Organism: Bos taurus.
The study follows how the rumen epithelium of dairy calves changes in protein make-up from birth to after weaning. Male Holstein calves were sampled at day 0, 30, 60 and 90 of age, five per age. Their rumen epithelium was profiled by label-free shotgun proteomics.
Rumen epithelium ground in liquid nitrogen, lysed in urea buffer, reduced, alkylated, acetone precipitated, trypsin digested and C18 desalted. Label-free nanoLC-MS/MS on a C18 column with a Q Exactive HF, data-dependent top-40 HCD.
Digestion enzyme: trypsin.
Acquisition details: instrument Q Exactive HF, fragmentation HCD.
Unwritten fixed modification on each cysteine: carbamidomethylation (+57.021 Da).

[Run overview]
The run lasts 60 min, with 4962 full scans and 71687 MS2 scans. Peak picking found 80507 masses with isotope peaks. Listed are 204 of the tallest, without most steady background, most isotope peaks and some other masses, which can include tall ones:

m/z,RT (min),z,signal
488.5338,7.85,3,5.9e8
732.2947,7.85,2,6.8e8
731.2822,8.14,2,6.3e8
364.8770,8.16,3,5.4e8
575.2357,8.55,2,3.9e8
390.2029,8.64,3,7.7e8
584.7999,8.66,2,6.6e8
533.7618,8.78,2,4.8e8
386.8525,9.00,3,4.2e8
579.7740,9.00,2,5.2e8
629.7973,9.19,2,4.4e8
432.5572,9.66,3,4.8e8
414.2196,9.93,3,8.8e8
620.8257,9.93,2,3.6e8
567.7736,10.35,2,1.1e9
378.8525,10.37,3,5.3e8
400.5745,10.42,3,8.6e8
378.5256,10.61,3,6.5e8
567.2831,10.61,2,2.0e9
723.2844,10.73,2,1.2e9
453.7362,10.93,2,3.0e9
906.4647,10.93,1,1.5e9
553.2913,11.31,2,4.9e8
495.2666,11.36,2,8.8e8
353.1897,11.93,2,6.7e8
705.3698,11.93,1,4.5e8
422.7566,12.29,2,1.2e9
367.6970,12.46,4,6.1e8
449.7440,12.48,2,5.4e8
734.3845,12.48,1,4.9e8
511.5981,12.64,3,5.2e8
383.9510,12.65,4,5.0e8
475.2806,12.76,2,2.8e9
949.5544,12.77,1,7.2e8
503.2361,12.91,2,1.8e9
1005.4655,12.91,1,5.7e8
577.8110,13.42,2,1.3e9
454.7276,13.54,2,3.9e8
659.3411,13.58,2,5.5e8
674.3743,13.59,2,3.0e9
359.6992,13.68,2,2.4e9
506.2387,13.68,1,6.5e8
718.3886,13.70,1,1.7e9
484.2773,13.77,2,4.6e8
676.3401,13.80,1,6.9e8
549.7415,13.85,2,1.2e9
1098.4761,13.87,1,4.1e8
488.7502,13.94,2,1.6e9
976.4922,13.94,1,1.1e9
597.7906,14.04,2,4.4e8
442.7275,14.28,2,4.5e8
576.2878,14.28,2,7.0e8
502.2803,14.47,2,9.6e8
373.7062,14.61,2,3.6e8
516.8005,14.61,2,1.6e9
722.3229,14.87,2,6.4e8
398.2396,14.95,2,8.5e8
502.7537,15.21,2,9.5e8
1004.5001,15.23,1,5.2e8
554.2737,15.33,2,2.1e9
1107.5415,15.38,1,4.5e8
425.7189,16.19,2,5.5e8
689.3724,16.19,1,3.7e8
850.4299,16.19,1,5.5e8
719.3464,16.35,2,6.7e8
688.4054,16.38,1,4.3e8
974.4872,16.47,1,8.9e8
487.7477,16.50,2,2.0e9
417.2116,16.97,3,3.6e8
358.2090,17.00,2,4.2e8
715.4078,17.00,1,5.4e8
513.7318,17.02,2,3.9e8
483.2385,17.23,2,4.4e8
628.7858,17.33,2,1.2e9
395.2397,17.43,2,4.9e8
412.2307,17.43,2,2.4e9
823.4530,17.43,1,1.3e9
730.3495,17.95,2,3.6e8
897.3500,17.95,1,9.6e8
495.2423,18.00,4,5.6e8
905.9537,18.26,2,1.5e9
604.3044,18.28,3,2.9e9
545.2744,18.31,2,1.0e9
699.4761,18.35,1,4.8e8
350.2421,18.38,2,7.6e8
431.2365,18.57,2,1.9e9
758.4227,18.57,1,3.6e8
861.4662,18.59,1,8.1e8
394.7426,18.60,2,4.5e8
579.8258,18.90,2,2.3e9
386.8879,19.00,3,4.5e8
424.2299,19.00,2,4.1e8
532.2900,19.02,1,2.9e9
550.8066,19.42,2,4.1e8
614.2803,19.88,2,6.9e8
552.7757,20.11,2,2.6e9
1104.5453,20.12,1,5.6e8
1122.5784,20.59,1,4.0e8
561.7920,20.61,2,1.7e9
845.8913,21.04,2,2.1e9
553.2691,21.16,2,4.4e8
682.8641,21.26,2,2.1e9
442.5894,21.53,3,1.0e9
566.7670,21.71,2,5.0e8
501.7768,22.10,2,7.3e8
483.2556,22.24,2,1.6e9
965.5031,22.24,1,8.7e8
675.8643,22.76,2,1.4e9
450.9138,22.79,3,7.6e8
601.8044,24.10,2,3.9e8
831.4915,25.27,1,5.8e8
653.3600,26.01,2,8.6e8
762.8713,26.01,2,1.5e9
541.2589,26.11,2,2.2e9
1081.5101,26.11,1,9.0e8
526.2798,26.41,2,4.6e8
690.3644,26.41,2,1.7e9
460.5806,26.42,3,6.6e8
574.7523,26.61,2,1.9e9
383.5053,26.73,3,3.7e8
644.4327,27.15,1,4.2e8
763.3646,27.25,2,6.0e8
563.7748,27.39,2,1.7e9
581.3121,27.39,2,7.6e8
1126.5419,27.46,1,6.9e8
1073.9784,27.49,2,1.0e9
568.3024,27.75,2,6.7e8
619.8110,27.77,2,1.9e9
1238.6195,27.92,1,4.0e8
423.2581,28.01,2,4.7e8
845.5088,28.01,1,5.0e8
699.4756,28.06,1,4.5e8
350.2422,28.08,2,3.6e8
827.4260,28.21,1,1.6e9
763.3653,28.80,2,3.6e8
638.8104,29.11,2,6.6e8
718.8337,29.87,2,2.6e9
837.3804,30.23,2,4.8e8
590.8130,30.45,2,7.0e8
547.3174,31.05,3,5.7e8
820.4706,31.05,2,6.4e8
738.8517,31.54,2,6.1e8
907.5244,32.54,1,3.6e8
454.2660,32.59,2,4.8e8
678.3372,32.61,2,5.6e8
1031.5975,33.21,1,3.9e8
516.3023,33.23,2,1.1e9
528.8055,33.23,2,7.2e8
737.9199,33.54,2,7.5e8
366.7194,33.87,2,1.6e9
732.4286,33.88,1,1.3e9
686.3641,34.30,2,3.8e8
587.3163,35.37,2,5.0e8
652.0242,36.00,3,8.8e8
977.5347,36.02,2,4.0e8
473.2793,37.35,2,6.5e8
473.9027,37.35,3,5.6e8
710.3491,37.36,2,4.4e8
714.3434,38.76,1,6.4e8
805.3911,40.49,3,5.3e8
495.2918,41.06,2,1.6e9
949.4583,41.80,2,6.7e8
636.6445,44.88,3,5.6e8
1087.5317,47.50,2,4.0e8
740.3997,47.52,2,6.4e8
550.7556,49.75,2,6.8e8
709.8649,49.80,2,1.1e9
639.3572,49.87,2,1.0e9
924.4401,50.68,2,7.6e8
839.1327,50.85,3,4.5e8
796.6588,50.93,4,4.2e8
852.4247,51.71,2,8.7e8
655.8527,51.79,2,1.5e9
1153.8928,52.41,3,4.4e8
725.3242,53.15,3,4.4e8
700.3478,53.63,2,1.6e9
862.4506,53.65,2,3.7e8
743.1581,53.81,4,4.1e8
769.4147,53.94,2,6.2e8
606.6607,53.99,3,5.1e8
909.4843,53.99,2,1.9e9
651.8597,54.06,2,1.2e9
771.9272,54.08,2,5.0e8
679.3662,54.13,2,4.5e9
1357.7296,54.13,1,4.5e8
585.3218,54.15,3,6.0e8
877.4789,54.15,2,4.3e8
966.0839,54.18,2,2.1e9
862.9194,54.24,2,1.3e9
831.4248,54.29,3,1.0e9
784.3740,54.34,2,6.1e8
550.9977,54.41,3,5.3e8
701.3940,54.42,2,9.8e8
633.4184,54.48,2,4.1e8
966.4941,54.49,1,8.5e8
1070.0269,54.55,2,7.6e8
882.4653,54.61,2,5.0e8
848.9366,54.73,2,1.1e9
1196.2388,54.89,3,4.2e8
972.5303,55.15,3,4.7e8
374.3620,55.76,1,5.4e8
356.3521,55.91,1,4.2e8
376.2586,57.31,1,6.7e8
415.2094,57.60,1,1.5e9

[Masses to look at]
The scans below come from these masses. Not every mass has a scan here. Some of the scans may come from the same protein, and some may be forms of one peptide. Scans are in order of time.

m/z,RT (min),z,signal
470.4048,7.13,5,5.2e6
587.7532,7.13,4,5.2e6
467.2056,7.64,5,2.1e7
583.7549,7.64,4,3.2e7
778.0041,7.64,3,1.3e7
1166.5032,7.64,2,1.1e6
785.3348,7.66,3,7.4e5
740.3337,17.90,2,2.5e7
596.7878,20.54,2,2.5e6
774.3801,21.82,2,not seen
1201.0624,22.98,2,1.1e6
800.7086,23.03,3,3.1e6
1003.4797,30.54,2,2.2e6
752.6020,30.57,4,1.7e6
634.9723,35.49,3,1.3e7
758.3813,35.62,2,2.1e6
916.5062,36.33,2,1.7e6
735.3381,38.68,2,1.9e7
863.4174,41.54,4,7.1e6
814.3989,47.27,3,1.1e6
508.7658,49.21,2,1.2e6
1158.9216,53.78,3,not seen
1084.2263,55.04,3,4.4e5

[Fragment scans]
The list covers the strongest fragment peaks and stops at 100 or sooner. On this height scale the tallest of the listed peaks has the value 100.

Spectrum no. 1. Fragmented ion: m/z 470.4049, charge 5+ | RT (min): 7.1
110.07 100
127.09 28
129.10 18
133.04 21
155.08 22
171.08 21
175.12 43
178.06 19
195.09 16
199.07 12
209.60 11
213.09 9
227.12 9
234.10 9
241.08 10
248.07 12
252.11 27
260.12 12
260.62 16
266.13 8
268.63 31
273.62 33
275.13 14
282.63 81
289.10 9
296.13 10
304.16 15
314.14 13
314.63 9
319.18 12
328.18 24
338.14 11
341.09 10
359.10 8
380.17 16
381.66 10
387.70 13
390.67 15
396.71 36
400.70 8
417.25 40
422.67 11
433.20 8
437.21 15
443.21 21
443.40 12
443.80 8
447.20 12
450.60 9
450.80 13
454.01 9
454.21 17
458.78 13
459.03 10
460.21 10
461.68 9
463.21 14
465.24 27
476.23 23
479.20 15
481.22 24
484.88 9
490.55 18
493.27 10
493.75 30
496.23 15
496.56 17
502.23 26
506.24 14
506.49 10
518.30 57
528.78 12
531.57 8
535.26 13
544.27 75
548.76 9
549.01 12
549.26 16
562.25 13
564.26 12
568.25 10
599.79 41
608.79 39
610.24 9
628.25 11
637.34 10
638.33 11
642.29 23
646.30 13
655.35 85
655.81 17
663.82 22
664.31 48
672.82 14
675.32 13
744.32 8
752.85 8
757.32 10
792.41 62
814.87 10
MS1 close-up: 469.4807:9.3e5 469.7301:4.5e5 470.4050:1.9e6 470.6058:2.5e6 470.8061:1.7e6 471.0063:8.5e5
ID: GGHQTM(ox)ESCQETGHHHTLER
Estimated confidence: 99%
Next best: n/a
Source protein: a variant or close relative of Desmocollin-2 (DSC2, P33545)
Peak annotations:
* 110.07 = Imm-H
* 133.04 = Imm-C(cam)
* 175.12 = y1
* 195.09 = internal-GH
* 234.10 = b3-18
* 248.07 = internal-SC
* 252.11 = b3
* 266.13 = internal-HQ
* 275.13 = internal-HH
* 289.10 = internal-CQ
* 304.16 = y2
* 314.63 = b6^2
* 319.18 = y5-18^2
* 328.18 = y5^2
* 380.17 = b4
* 387.70 = y6-18^2
* 396.71 = y6^2
* 417.25 = y3
* 422.67 = b8^2
* 433.20 = internal-TGHH
* 463.21 = b5-18
* 465.24 = y7^2
* 481.22 = b5
* 493.75 = y8^2
* 502.23 = y12^3
* 518.30 = y4
* 535.26 = y9-18^2
* 544.27 = y9^2
* 564.26 = b6-64
* 599.79 = y10-18^2
* 608.79 = y10^2
* 610.24 = b6-18
* 628.25 = b6
* 637.34 = y5-18
* 638.33 = y5-17
* 655.35 = y5
* 663.82 = y11-18^2
* 664.31 = y11-17^2
* 672.82 = y11^2
* 744.32 = y12-17^2
* 752.85 = y12^2
* 792.41 = y6

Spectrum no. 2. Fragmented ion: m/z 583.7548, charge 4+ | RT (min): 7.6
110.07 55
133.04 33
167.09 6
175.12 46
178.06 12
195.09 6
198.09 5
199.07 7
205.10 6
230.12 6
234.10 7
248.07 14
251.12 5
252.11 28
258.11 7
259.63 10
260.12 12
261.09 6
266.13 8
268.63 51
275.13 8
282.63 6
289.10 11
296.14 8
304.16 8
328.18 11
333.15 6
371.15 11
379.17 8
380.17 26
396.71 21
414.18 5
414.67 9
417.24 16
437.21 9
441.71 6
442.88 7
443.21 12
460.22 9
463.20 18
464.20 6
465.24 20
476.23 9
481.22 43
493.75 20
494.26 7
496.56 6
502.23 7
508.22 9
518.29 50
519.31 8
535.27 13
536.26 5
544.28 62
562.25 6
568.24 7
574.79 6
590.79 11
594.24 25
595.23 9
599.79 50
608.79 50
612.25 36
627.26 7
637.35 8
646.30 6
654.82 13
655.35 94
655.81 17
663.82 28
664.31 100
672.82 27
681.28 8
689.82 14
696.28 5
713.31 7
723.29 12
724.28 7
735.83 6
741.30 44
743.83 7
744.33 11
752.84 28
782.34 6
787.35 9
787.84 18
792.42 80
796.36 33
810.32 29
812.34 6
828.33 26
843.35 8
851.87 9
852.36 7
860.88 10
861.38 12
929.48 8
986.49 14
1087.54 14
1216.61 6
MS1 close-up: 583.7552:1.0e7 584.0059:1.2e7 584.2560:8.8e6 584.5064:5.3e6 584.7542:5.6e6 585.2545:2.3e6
Against scan 1, the neutral mass is about 16.00 Da lighter. The peaks in common include scan 1's y6^2, y7^2, y8^2, y9^2, y10^2, y11^2, y12^2 and y12^3. Shifted by that mass, divided by the ion's charge: scan 1's b6 to 612.25, b8^2 to 414.67.
ID: GGHQTMESCQETGHHHTLER
Estimated confidence: 99%
Next best: n/a
Source protein: a variant or close relative of Desmocollin-2 (DSC2, P33545)
Peak annotations:
* 110.07 = Imm-H
* 133.04 = Imm-C(cam)
* 167.09 = internal-GH-28
* 175.12 = y1
* 195.09 = internal-GH
* 234.10 = b3-18
* 248.07 = internal-SC
* 252.11 = b3
* 258.11 = internal-QE
* 261.09 = internal-ME
* 266.13 = internal-HQ
* 275.13 = internal-HH
* 289.10 = internal-CQ
* 296.14 = internal-TGH
* 304.16 = y2
* 328.18 = y5^2
* 371.15 = b7^2
* 380.17 = b4
* 396.71 = y6^2
* 414.67 = b8^2
* 417.24 = y3
* 463.20 = b5-18
* 464.20 = b5-17
* 465.24 = y7^2
* 481.22 = b5
* 493.75 = y8^2
* 502.23 = y12^3
* 518.29 = y4
* 535.27 = y9-18^2
* 544.28 = y9^2
* 594.24 = b6-18
* 595.23 = b6-17
* 599.79 = y10-18^2
* 608.79 = y10^2
* 612.25 = b6
* 637.35 = y5-18
* 655.35 = y5
* 663.82 = y11-18^2
* 664.31 = y11-17^2
* 672.82 = y11^2
* 713.31 = a7
* 723.29 = b7-18
* 724.28 = b7-17
* 741.30 = b7
* 743.83 = y12-18^2
* 744.33 = y12-17^2
* 752.84 = y12^2
* 787.35 = y13-18^2
* 787.84 = y13-17^2
* 792.42 = y6
* 796.36 = y13^2
* 810.32 = b8-18
* 828.33 = b8
* 851.87 = y14-18^2
* 852.36 = y14-17^2
* 860.88 = y14^2
* 861.38 = y14^2 isotope
* 929.48 = y7
* 986.49 = y8
* 1087.54 = y9

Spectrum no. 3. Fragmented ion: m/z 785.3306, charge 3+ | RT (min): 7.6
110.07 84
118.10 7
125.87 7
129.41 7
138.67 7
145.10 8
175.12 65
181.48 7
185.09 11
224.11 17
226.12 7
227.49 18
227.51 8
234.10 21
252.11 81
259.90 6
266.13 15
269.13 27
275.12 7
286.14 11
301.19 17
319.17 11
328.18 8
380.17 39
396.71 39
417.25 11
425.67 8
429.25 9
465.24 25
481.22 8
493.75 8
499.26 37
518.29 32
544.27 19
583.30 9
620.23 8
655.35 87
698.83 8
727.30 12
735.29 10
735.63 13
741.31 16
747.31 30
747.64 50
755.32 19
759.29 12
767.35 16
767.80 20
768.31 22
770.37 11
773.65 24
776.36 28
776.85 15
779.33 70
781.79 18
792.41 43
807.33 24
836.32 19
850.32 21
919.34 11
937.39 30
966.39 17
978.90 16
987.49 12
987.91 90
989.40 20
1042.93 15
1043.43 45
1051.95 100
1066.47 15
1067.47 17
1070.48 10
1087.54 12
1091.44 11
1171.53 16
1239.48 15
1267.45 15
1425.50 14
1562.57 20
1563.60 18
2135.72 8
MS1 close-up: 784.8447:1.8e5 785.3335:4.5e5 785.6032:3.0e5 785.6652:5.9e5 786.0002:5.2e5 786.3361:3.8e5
Compared with scan 2, this peptide measures about 21.98 Da heavier. Recurring here: that scan's y5, y5^2, y6, y6^2, y7^2, y8^2, y9 and y9^2. Shifted by that mass, divided by the ion's charge: that scan's y13^2 to 807.33.
ID: GGHQTMESCQETGHHHTLER with a sodium ion in place of a proton (+21.982 Da); the site is not settled
Estimated confidence: 90%
Next best: n/a
Source protein: a variant or close relative of Desmocollin-2 (DSC2, P33545)
Peak annotations:
* 110.07 = Imm-H
* 175.12 = y1
* 224.11 = a3
* 234.10 = b3-18
* 252.11 = b3
* 266.13 = internal-HQ
* 275.12 = internal-HH
* 319.17 = y5-18^2
* 328.18 = y5^2
* 380.17 = b4
* 396.71 = y6^2
* 417.25 = y3
* 465.24 = y7^2
* 481.22 = b5
* 493.75 = y8^2
* 518.29 = y4
* 544.27 = y9^2
* 655.35 = y5
* 741.31 = b7
* 747.31 = y18^3
* 747.64 = y18^3 isotope
* 755.32 = y12-17^2
* 779.33 = precursor-18^3
* 781.79 = b14^2
* 792.41 = y6
* 807.33 = y13^2
* 850.32 = b15^2
* 937.39 = y15^2
* 978.90 = y16-18^2
* 987.91 = y16^2
* 1042.93 = y17-18^2
* 1043.43 = y17-17^2
* 1051.95 = y17^2
* 1087.54 = y9
* 1267.45 = b11
* 1425.50 = b13
* 1562.57 = b14

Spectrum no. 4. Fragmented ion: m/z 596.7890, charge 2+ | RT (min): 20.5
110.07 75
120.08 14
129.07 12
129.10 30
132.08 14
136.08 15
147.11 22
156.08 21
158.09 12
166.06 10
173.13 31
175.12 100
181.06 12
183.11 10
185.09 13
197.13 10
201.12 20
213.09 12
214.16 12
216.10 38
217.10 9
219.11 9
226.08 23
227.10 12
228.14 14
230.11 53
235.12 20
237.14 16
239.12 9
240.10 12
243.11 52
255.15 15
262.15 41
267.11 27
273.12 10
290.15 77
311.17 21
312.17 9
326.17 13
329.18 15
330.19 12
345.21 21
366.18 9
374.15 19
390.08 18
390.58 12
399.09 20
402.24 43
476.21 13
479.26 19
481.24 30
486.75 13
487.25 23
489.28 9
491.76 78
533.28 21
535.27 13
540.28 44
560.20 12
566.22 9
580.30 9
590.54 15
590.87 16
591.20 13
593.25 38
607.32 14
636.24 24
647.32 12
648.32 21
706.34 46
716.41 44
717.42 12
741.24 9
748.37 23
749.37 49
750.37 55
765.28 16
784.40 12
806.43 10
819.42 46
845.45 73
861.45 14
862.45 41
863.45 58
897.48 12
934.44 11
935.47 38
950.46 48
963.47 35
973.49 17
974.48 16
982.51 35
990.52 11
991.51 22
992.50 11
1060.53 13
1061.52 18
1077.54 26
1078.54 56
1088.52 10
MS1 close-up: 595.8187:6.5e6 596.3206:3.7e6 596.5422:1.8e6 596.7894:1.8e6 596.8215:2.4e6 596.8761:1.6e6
ID: NQMLISEDSR
Estimated confidence: 99%
Next best: n/a
Source protein: Inactive tyrosine-protein kinase 7 (PTK7, A0AAA9SE56)
Peak annotations:
* 158.09 = y1-17
* 175.12 = y1
* 226.08 = b2-17
* 243.11 = b2
* 262.15 = y2
* 374.15 = b3
* 593.25 = y5
* 706.34 = y6
* 819.42 = y7
* 950.46 = y8
Likely also present: ISQLTNMGPTK, charge 2, m/z 595.32; its peaks: y1 147.11, b2 201.12, b3 329.18, y3 345.21, y4 402.24, y5 533.28, y6 647.32, y8 861.45

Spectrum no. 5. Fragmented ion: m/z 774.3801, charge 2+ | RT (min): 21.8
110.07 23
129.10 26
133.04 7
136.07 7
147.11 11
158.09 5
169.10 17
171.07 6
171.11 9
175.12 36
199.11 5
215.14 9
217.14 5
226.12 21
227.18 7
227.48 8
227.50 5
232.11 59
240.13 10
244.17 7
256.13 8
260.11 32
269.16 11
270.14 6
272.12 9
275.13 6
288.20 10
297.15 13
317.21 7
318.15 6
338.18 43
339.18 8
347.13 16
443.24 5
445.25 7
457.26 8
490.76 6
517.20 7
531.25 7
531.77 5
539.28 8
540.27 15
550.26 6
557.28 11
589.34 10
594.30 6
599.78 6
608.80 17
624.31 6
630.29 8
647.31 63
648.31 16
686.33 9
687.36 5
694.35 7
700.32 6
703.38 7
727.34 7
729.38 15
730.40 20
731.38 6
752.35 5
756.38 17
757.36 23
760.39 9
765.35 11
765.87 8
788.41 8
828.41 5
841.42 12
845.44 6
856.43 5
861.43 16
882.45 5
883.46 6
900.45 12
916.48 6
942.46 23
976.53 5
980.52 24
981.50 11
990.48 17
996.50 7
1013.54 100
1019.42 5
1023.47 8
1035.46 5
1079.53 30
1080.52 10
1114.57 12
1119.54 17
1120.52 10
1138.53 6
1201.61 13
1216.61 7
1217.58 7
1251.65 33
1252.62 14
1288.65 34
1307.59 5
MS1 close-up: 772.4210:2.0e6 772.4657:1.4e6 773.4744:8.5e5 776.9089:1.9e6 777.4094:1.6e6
ID: CVSSTPAGTIEAQAR
Estimated confidence: 99%
Next best: n/a
Source protein: Inactive tyrosine-protein kinase 7 (PTK7, A0AAA9SE56)
Peak annotations:
* 133.04 = a1
* 158.09 = y1-17
* 175.12 = y1
* 232.11 = a2
* 260.11 = b2
* 270.14 = internal-TPA
* 347.13 = b3
* 445.25 = y4
* 517.20 = b5-18
* 687.36 = y6
* 694.35 = y14^2
* 765.35 = precursor-18^2
* 765.87 = precursor-17^2
* 788.41 = y7
* 828.41 = y8-17
* 845.44 = y8
* 916.48 = y9
* 996.50 = y10-17
* 1013.54 = y10
* 1114.57 = y11
* 1201.61 = y12
* 1288.65 = y13

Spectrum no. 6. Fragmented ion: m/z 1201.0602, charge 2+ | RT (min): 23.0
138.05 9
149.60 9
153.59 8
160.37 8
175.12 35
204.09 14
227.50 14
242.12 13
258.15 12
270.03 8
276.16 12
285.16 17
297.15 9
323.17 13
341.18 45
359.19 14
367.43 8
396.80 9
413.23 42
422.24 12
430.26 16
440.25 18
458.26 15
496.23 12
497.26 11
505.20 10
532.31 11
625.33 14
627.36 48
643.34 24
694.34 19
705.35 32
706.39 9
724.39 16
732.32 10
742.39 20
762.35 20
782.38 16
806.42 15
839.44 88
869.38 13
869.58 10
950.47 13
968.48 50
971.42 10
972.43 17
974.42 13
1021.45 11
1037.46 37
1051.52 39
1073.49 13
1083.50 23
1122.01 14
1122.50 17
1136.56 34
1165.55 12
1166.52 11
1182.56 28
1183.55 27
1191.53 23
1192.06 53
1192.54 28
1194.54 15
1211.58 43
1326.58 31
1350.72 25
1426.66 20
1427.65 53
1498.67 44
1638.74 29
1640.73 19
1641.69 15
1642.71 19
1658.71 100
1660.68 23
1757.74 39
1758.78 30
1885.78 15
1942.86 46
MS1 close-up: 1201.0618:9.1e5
ID: VGTTVGQVCATDQDEPDTLHTR picked at isotope +1
Estimated confidence: 99%
Next best: n/a
Source protein: Desmocollin-2 (DSC2, P33545)
Peak annotations:
* 175.12 = y1
* 258.15 = b3
* 276.16 = y2
* 285.16 = internal-VGQ
* 341.18 = b4-18
* 359.19 = b4
* 413.23 = y3
* 440.25 = b5-18
* 458.26 = b5
* 497.26 = b6-18
* 625.33 = b7-18
* 627.36 = y5
* 643.34 = b7
* 724.39 = b8-18
* 742.39 = b8
* 839.44 = y7
* 950.47 = y8-18
* 968.48 = y8
* 1021.45 = y18^2
* 1083.50 = y9
* 1122.50 = y20^2
* 1191.53 = precursor-18^2
* 1192.06 = precursor-17^2
* 1194.54 = y10-17
* 1211.58 = y10
* 1326.58 = y11
* 1427.65 = y12
* 1498.67 = y13
* 1640.73 = b16-18
* 1641.69 = b16-17
* 1658.71 = b16
* 1942.86 = y17

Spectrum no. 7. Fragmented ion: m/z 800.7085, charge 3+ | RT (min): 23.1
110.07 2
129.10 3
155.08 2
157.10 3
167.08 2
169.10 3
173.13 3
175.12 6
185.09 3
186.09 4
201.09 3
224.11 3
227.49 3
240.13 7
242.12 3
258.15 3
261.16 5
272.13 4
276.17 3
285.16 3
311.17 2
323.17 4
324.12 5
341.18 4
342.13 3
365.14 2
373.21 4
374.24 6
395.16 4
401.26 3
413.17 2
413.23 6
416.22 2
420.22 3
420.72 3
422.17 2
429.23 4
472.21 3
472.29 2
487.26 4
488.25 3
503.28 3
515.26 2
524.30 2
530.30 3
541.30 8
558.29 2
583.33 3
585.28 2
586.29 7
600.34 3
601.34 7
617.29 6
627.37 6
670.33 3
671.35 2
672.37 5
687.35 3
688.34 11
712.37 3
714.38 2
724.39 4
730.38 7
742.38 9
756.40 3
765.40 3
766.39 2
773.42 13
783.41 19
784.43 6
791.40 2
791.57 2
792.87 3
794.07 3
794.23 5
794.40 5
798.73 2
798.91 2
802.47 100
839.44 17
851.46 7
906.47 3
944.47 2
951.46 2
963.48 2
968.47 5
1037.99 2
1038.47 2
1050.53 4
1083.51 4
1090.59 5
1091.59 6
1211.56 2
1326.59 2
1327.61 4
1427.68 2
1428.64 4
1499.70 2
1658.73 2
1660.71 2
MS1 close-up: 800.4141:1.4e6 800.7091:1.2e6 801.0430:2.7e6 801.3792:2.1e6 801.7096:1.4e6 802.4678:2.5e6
ID: VGTTVGQVCATDQDEPDTLHTR
Estimated confidence: 99%
Next best: n/a
Source protein: Desmocollin-2 (DSC2, P33545)
Peak annotations:
* 110.07 = Imm-H
* 129.10 = a2
* 157.10 = b2
* 175.12 = y1
* 240.13 = b3-18
* 258.15 = b3
* 276.17 = y2
* 341.18 = b4-18
* 413.23 = y3
* 420.22 = y7^2
* 420.72 = y7^2 isotope
* 627.37 = y5
* 724.39 = b8-18
* 742.38 = y6
* 839.44 = y7
* 951.46 = y8-17
* 968.47 = y8
* 1083.51 = y9
* 1211.56 = y10
* 1326.59 = y11
* 1658.73 = b16

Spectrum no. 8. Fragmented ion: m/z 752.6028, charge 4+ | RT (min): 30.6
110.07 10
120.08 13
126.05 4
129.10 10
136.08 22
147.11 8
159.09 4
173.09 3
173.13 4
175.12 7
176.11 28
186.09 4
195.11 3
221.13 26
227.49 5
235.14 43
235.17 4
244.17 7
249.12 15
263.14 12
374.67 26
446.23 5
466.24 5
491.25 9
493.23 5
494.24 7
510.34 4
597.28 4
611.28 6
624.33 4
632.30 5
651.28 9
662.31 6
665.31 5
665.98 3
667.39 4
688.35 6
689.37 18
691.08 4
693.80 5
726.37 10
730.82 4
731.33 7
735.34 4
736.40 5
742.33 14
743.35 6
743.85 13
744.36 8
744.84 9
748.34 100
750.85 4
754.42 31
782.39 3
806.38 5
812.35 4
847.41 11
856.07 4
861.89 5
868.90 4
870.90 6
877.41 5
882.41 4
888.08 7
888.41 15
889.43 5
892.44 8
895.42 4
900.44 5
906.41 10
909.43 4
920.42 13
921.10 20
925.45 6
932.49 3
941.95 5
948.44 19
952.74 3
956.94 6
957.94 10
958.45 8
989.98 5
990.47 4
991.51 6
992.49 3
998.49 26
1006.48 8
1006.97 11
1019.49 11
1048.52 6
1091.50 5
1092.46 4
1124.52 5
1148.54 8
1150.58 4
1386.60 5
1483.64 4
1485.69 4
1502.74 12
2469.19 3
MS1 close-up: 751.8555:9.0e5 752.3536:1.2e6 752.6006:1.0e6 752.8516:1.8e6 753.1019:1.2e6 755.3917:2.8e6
ID: FTPPPRPQQCMEFDKEATVPCSATGR
Estimated confidence: 90%
Next best: n/a
Source protein: Inactive tyrosine-protein kinase 7 (PTK7, A0AAA9SE56)
Peak annotations:
* 120.08 = Imm-F
* 175.12 = y1
* 221.13 = a2
* 249.12 = b2
* 374.67 = y7^2
* 491.25 = y5
* 651.28 = y6
* 662.31 = b11-17^2
* 735.34 = b12^2
* 748.34 = y7
* 847.41 = y8
* 888.08 = y23^3
* 888.41 = y23^3 isotope
* 920.42 = y24^3
* 948.44 = y9
* 1019.49 = y10
* 1148.54 = y11

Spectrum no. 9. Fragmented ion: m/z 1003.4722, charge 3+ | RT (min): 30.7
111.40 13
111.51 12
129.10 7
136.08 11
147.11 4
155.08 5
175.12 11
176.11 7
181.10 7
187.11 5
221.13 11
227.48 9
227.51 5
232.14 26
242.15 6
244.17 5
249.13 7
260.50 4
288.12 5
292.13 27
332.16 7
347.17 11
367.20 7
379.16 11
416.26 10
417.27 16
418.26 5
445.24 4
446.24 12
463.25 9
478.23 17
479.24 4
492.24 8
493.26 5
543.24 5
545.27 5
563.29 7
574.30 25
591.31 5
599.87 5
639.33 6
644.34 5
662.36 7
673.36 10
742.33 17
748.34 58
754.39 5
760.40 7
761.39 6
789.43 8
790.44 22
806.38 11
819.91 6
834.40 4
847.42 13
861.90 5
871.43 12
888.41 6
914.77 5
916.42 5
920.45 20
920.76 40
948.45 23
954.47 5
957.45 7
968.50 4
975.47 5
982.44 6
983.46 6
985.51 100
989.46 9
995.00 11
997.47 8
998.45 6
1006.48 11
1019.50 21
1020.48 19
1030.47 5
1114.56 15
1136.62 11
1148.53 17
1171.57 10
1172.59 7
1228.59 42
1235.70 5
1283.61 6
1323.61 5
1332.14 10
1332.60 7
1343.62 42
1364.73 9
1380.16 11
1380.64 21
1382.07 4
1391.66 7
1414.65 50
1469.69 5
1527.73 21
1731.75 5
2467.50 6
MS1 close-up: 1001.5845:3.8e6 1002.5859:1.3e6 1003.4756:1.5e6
ID: FTPPPRPQQCMEFDKEATVPCSATGR picked at isotope +1
Estimated confidence: 90%
Next best: n/a
Source protein: Inactive tyrosine-protein kinase 7 (PTK7, A0AAA9SE56)
Peak annotations:
* 175.12 = y1
* 221.13 = a2
* 232.14 = y2
* 249.13 = b2
* 748.34 = y7
* 834.40 = y15^2
* 847.42 = y8
* 948.45 = y9
* 997.47 = precursor-17^3
* 1019.50 = y10
* 1030.47 = b17^2
* 1148.53 = y11
* 1323.61 = b11-17
* 1380.16 = y24^2
* 1391.66 = y13
* 1469.69 = b12
* 1731.75 = b14

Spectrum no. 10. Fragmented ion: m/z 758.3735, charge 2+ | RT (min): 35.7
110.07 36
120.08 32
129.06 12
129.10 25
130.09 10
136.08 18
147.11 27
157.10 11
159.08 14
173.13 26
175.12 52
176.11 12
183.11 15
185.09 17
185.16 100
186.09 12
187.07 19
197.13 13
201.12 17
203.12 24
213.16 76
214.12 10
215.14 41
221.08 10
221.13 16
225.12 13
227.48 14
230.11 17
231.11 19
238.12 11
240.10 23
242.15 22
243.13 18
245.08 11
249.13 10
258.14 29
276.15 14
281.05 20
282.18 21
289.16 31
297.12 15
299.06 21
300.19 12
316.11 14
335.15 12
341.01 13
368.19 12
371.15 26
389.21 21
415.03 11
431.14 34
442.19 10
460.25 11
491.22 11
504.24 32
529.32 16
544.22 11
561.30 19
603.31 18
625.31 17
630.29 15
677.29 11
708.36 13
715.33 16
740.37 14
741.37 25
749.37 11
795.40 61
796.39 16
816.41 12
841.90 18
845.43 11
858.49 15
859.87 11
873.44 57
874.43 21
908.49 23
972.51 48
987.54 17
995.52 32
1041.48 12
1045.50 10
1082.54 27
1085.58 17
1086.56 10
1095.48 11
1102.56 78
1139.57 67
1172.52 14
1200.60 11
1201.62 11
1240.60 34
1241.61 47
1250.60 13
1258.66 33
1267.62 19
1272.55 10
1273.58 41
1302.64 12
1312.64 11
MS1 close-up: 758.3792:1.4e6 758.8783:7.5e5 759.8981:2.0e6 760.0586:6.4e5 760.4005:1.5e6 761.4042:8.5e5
ID: FTQGSSLSFTAVDR
Estimated confidence: 99%
Next best: n/a
Source protein: Inactive tyrosine-protein kinase 7 (PTK7, A0AAA9SE56)
Peak annotations:
* 120.08 = Imm-F
* 175.12 = y1
* 221.13 = a2
* 231.11 = b2-18
* 249.13 = b2
* 389.21 = y3
* 460.25 = y4
* 561.30 = y5
* 625.31 = y12-18^2
* 708.36 = y6
* 749.37 = precursor-18^2
* 795.40 = y7
* 908.49 = y8
* 995.52 = y9
* 1082.54 = y10
* 1139.57 = y11
* 1250.60 = y12-17
* 1267.62 = y12

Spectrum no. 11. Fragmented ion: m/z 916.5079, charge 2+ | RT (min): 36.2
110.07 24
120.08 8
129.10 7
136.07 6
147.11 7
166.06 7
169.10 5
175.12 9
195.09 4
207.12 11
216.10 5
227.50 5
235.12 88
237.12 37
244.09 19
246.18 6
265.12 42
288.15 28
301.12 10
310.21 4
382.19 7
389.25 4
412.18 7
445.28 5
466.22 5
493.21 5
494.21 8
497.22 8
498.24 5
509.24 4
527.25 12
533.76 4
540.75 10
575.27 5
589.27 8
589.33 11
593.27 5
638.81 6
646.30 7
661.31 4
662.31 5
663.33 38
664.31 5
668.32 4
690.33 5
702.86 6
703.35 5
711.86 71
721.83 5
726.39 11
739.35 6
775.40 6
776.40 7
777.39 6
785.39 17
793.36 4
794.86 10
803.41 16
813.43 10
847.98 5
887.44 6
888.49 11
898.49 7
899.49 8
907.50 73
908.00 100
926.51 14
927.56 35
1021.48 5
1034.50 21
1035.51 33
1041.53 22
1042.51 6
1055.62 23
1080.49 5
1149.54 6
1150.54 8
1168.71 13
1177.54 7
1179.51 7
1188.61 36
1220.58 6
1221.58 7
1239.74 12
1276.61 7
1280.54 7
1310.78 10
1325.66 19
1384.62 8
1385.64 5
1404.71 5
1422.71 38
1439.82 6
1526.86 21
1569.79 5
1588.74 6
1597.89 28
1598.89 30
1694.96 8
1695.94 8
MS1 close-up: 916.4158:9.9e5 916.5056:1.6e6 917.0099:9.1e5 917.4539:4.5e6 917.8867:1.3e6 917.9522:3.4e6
ID: HPASEAAIQPLTQVTLR
Estimated confidence: 99%
Next best: n/a
Source protein: Inactive tyrosine-protein kinase 7 (PTK7, A0AAA9SE56)
Peak annotations:
* 110.07 = Imm-H
* 175.12 = y1
* 207.12 = a2
* 235.12 = b2
* 288.15 = b3-18
* 389.25 = y3
* 527.25 = internal-PASEAA
* 593.27 = b6
* 646.30 = b7-18
* 664.31 = b7
* 777.39 = b8
* 847.98 = y16^2
* 887.44 = b9-18
* 907.50 = precursor-18^2
* 908.00 = precursor-18^2 isotope
* 927.56 = y8
* 1055.62 = y9
* 1168.71 = y10
* 1239.74 = y11
* 1310.78 = y12
* 1439.82 = y13
* 1526.86 = y14
* 1597.89 = y15
* 1598.89 = y15 isotope

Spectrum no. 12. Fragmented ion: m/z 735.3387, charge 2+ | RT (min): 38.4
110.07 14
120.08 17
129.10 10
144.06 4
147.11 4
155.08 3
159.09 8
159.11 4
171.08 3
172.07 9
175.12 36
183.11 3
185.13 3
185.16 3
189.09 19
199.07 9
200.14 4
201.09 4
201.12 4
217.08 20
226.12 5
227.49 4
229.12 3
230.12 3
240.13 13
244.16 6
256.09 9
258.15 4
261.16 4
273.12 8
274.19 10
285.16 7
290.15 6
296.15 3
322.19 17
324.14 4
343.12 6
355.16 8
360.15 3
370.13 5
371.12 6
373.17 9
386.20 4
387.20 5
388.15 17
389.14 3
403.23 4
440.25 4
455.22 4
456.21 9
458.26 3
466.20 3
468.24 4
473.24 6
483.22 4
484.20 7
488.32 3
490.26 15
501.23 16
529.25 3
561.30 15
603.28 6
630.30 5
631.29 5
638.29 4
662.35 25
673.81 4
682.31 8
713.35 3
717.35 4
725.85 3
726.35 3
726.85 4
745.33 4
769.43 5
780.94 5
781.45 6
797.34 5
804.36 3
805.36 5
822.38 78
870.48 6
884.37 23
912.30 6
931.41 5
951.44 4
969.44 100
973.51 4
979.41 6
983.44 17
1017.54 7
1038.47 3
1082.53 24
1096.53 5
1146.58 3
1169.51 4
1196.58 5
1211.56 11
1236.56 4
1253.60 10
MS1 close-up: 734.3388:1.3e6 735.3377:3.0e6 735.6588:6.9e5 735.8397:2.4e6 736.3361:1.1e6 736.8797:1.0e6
ID: DTGNLFCTASIDR
Estimated confidence: 99%
Next best: n/a
Source protein: Desmocollin-2 (DSC2, P33545)
Peak annotations:
* 120.08 = Imm-F
* 172.07 = internal-GN
* 175.12 = y1
* 183.11 = internal-SI-18
* 189.09 = a2
* 199.07 = b2-18
* 201.12 = internal-SI
* 217.08 = b2
* 229.12 = internal-ID
* 256.09 = b3-18
* 261.16 = internal-LF
* 273.12 = y2-17
* 285.16 = internal-GNL
* 290.15 = y2
* 360.15 = a4
* 370.13 = b4-18
* 371.12 = b4-17
* 386.20 = y3-17
* 388.15 = b4
* 403.23 = y3
* 473.24 = y4-17
* 483.22 = b5-18
* 484.20 = b5-17
* 490.26 = y4
* 501.23 = b5
* 561.30 = y5
* 630.30 = b6-18
* 662.35 = y6
* 804.36 = y7-18
* 805.36 = y7-17
* 822.38 = y7
* 951.44 = y8-18
* 969.44 = y8
* 1082.53 = y9
* 1196.58 = y10
* 1236.56 = y11-17
* 1253.60 = y11

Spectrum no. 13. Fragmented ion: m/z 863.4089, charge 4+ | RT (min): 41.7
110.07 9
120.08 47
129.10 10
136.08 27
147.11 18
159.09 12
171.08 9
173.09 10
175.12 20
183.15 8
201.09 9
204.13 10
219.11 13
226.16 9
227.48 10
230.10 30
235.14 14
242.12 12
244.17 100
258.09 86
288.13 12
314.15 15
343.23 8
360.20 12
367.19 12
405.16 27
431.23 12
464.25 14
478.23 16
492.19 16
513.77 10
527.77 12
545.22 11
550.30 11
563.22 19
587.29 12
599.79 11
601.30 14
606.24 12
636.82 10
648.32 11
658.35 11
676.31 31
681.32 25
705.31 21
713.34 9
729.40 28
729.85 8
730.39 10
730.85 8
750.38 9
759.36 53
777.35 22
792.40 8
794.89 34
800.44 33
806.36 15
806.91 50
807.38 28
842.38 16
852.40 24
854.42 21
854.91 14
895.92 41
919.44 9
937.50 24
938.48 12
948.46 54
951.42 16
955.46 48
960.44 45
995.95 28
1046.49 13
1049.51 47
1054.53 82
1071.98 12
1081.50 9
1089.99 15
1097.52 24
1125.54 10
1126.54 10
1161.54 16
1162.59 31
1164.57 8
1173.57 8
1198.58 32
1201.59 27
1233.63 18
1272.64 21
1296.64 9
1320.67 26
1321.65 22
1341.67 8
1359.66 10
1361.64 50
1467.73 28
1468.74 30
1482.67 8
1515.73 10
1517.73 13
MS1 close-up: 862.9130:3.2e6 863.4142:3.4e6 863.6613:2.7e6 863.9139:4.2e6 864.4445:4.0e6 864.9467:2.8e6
ID: VYQQGHELVFASTAESDAGVYTCHAANLAGQR
Estimated confidence: 99%
Next best: n/a
Source protein: Inactive tyrosine-protein kinase 7 (PTK7, A0AAA9SE56)
Peak annotations:
* 110.07 = Imm-H
* 120.08 = Imm-F
* 136.08 = Imm-Y
* 173.09 = internal-TA
* 175.12 = y1
* 201.09 = internal-AE
* 219.11 = internal-FA
* 235.14 = a2
* 314.15 = internal-QQG
* 360.20 = y3
* 431.23 = y4
* 478.23 = b8^2
* 527.77 = b9^2
* 599.79 = y11^2
* 601.30 = b10^2
* 636.82 = b11^2
* 658.35 = y6
* 681.32 = y12^2
* 713.34 = b6
* 729.40 = y7
* 730.85 = b13^2
* 759.36 = y14^2
* 794.89 = y15^2
* 800.44 = y8
* 842.38 = b7
* 852.40 = y16^2
* 895.92 = y17^2
* 937.50 = y9
* 951.42 = y18-18^2
* 955.46 = b8
* 960.44 = y18^2
* 995.95 = b19^2
* 1046.49 = y20^2
* 1054.53 = b9
* 1089.99 = y21^2
* 1097.52 = y10
* 1198.58 = y11
* 1201.59 = b10
* 1272.64 = b11
* 1341.67 = b12-18
* 1359.66 = b12
* 1361.64 = y12
* 1517.73 = y14

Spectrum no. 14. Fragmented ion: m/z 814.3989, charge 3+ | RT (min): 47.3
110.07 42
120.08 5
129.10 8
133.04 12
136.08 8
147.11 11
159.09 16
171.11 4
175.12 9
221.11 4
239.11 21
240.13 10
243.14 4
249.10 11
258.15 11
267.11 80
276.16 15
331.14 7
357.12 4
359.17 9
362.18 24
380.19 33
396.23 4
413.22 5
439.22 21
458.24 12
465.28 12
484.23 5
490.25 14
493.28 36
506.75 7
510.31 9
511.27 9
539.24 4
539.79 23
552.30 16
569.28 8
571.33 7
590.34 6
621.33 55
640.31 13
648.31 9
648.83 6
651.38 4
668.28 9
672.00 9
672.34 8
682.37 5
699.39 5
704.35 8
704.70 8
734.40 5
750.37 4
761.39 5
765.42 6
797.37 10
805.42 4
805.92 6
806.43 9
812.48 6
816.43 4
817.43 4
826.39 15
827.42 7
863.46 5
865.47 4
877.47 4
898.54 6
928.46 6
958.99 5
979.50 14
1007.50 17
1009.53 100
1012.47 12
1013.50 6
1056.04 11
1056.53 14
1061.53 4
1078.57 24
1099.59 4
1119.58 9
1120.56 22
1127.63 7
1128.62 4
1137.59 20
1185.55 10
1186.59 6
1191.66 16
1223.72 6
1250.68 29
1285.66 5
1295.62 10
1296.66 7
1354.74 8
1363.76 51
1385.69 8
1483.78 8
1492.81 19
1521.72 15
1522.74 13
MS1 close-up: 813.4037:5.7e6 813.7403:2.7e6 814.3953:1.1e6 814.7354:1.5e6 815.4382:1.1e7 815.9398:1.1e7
ID: VACPPPQGLPEPSVWWEHAGAR
Estimated confidence: 99%
Next best: n/a
Source protein: Inactive tyrosine-protein kinase 7 (PTK7, A0AAA9SE56)
Peak annotations:
* 110.07 = Imm-H
* 133.04 = Imm-C(cam)
* 159.09 = Imm-W
* 171.11 = b2
* 175.12 = y1
* 331.14 = b3
* 506.75 = y8^2
* 511.27 = y5
* 640.31 = y6
* 648.31 = y11^2
* 704.35 = y19^3
* 750.37 = b7
* 826.39 = y7
* 958.99 = y17^2
* 1007.50 = y18^2
* 1012.47 = y8
* 1056.04 = y19^2
* 1295.62 = y11
* 1521.72 = y13

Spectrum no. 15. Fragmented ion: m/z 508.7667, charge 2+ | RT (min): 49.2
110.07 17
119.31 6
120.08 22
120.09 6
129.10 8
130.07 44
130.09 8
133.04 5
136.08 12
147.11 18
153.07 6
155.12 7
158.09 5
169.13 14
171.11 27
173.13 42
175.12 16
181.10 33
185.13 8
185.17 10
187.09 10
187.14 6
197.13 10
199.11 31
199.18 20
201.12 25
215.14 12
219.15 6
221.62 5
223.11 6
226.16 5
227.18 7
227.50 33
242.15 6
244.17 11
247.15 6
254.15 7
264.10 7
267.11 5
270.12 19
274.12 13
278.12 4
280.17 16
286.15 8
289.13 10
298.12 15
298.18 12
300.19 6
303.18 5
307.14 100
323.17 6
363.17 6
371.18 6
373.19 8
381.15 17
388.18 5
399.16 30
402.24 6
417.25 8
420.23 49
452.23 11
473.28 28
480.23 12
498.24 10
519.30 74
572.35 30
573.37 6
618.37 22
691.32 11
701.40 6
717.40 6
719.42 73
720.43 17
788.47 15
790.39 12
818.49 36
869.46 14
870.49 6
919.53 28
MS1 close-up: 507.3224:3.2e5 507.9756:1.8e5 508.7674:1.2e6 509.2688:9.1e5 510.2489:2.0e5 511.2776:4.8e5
ID: (pyro)-QWTVVICK
Estimated confidence: 99%
Next best: n/a
Source protein: a variant or close relative of Desmocollin-2 (DSC2, P33545)
Peak annotations:
* 129.10 = y1-18
* 130.09 = y1-17
* 133.04 = Imm-C(cam)
* 147.11 = y1
* 270.12 = a2
* 289.13 = y2-18
* 298.12 = b2
* 300.19 = internal-TVV
* 307.14 = y2
* 371.18 = a3
* 373.19 = internal-VIC
* 381.15 = b3-18
* 399.16 = b3
* 420.23 = y3
* 480.23 = b4-18
* 498.24 = b4
* 519.30 = y4
* 618.37 = y5
* 701.40 = y6-18
* 719.42 = y6

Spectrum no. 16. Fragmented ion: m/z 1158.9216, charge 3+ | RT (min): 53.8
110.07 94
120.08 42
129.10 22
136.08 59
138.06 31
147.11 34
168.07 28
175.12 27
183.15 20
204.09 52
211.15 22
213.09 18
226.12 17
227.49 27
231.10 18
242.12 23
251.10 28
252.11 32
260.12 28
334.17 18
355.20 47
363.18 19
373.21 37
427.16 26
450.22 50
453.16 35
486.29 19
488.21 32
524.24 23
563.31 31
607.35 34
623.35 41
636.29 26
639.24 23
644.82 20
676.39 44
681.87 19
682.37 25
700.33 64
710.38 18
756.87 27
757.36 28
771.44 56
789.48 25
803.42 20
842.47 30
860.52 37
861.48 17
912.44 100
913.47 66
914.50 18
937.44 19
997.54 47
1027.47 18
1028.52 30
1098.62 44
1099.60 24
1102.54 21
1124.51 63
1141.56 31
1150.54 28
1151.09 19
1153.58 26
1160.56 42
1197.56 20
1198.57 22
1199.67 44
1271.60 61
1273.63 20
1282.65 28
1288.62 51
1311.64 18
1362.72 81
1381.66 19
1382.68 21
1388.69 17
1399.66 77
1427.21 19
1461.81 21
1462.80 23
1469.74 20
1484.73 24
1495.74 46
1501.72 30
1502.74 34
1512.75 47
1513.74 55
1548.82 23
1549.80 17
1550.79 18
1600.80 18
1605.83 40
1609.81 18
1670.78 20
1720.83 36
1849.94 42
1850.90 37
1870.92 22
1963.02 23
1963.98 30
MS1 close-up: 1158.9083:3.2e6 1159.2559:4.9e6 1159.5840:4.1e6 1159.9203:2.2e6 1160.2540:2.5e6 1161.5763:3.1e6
ID: SATLIHSSDPDFQILEDGSVYTTHAILLSSEK
Estimated confidence: 99%
Next best: n/a
Source protein: Desmocollin-2 (DSC2, P33545)
Peak annotations:
* 110.07 = Imm-H
* 120.08 = Imm-F
* 129.10 = y1-18
* 136.08 = Imm-Y
* 147.11 = y1
* 213.09 = internal-DP
* 242.12 = b3-18
* 260.12 = b3
* 355.20 = b4-18
* 363.18 = y3
* 373.21 = b4
* 427.16 = internal-HSSD
* 450.22 = y4
* 486.29 = b5
* 488.21 = internal-PDFQ
* 563.31 = y5
* 623.35 = b6
* 636.29 = b12^2
* 676.39 = y6
* 681.87 = y12^2
* 682.37 = y12^2 isotope
* 700.33 = b13^2
* 710.38 = b7
* 756.87 = b14^2
* 757.36 = b14^2 isotope
* 789.48 = y7
* 803.42 = y15^2
* 860.52 = y8
* 912.44 = b9
* 1098.62 = y10
* 1124.51 = b11
* 1199.67 = y11
* 1271.60 = b12
* 1273.63 = y23-17^2
* 1362.72 = y12
* 1381.66 = b13-18
* 1382.68 = b13-18 isotope
* 1399.66 = b13
* 1461.81 = y13
* 1484.73 = a14
* 1512.75 = b14
* 1513.74 = b14 isotope
* 1548.82 = y14
* 1605.83 = y15
* 1849.94 = y17
* 1963.02 = y18

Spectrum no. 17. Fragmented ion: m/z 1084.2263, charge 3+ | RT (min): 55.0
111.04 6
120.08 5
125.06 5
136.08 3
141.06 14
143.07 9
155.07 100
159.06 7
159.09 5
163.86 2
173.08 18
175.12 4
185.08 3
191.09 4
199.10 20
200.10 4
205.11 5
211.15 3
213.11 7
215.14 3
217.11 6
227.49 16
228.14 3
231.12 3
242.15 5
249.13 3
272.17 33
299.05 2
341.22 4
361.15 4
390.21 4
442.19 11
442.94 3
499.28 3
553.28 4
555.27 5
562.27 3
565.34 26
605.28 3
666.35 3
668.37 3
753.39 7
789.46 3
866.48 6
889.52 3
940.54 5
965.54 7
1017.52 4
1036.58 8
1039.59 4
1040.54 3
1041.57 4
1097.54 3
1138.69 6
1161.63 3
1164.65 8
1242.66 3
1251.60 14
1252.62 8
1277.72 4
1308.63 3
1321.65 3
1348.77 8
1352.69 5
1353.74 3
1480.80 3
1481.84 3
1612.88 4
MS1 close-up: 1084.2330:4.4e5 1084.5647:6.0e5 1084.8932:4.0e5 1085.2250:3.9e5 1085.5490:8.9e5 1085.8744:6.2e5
ID: LGQSLVTQLVVILCDCVTPNDCSLPPVPR
Estimated confidence: 80%
Next best: none of these (20%)
Source protein: a variant or close relative of Desmocollin-2 (DSC2, P33545), if the peptide is right
Peak annotations:
* 175.12 = y1
* 272.17 = y2
* 499.28 = b5
* 565.34 = y5
* 940.54 = b9
* 1039.59 = b10
* 1040.54 = y9
* 1097.54 = y19-18^2
* 1138.69 = b11
* 1251.60 = y11

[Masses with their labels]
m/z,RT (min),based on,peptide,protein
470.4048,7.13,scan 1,GGHQTM(ox)ESCQETGHHHTLER,a variant or close relative of DSC2
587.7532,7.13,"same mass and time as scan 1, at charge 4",GGHQTM(ox)ESCQETGHHHTLER,a variant or close relative of DSC2
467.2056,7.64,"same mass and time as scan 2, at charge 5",GGHQTMESCQETGHHHTLER,a variant or close relative of DSC2
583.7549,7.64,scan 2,GGHQTMESCQETGHHHTLER,a variant or close relative of DSC2
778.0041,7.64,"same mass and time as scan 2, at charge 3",GGHQTMESCQETGHHHTLER,a variant or close relative of DSC2
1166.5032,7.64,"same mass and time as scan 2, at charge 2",GGHQTMESCQETGHHHTLER,a variant or close relative of DSC2
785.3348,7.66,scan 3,GGHQTMESCQETGHHHTLER with a sodium ion in place of a proton (+21.982 Da); the site is not settled,a variant or close relative of DSC2
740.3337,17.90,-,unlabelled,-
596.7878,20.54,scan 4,NQMLISEDSR,PTK7
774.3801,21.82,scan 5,CVSSTPAGTIEAQAR,PTK7
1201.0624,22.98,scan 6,VGTTVGQVCATDQDEPDTLHTR picked at isotope +1,DSC2
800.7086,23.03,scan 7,VGTTVGQVCATDQDEPDTLHTR,DSC2
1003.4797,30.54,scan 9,FTPPPRPQQCMEFDKEATVPCSATGR picked at isotope +1,PTK7
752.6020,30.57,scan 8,FTPPPRPQQCMEFDKEATVPCSATGR,PTK7
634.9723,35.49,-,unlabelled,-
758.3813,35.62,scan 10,FTQGSSLSFTAVDR,PTK7
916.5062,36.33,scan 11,HPASEAAIQPLTQVTLR,PTK7
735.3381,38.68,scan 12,DTGNLFCTASIDR,DSC2
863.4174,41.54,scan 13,VYQQGHELVFASTAESDAGVYTCHAANLAGQR,PTK7
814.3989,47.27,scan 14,VACPPPQGLPEPSVWWEHAGAR,PTK7
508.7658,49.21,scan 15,(pyro)-QWTVVICK,a variant or close relative of DSC2
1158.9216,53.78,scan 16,SATLIHSSDPDFQILEDGSVYTTHAILLSSEK,DSC2
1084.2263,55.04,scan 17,LGQSLVTQLVVILCDCVTPNDCSLPPVPR (uncertain),"a variant or close relative of DSC2, if the peptide is right"

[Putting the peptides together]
- Scans 1, 2, 3, 6, 7, 12, 15 and 16: 5 peptides of Desmocollin-2 (DSC2, P33545) or of its close relatives. Scan 17 may belong here too.
- Scans 4, 5, 8, 9, 10, 11, 13 and 14: 7 peptides of Inactive tyrosine-protein kinase 7 (PTK7, A0AAA9SE56). These scans cover residues 85-98, 139-155, 347-368, 375-406, 454-463, 487-501 and 510-535 of its 1076 residues.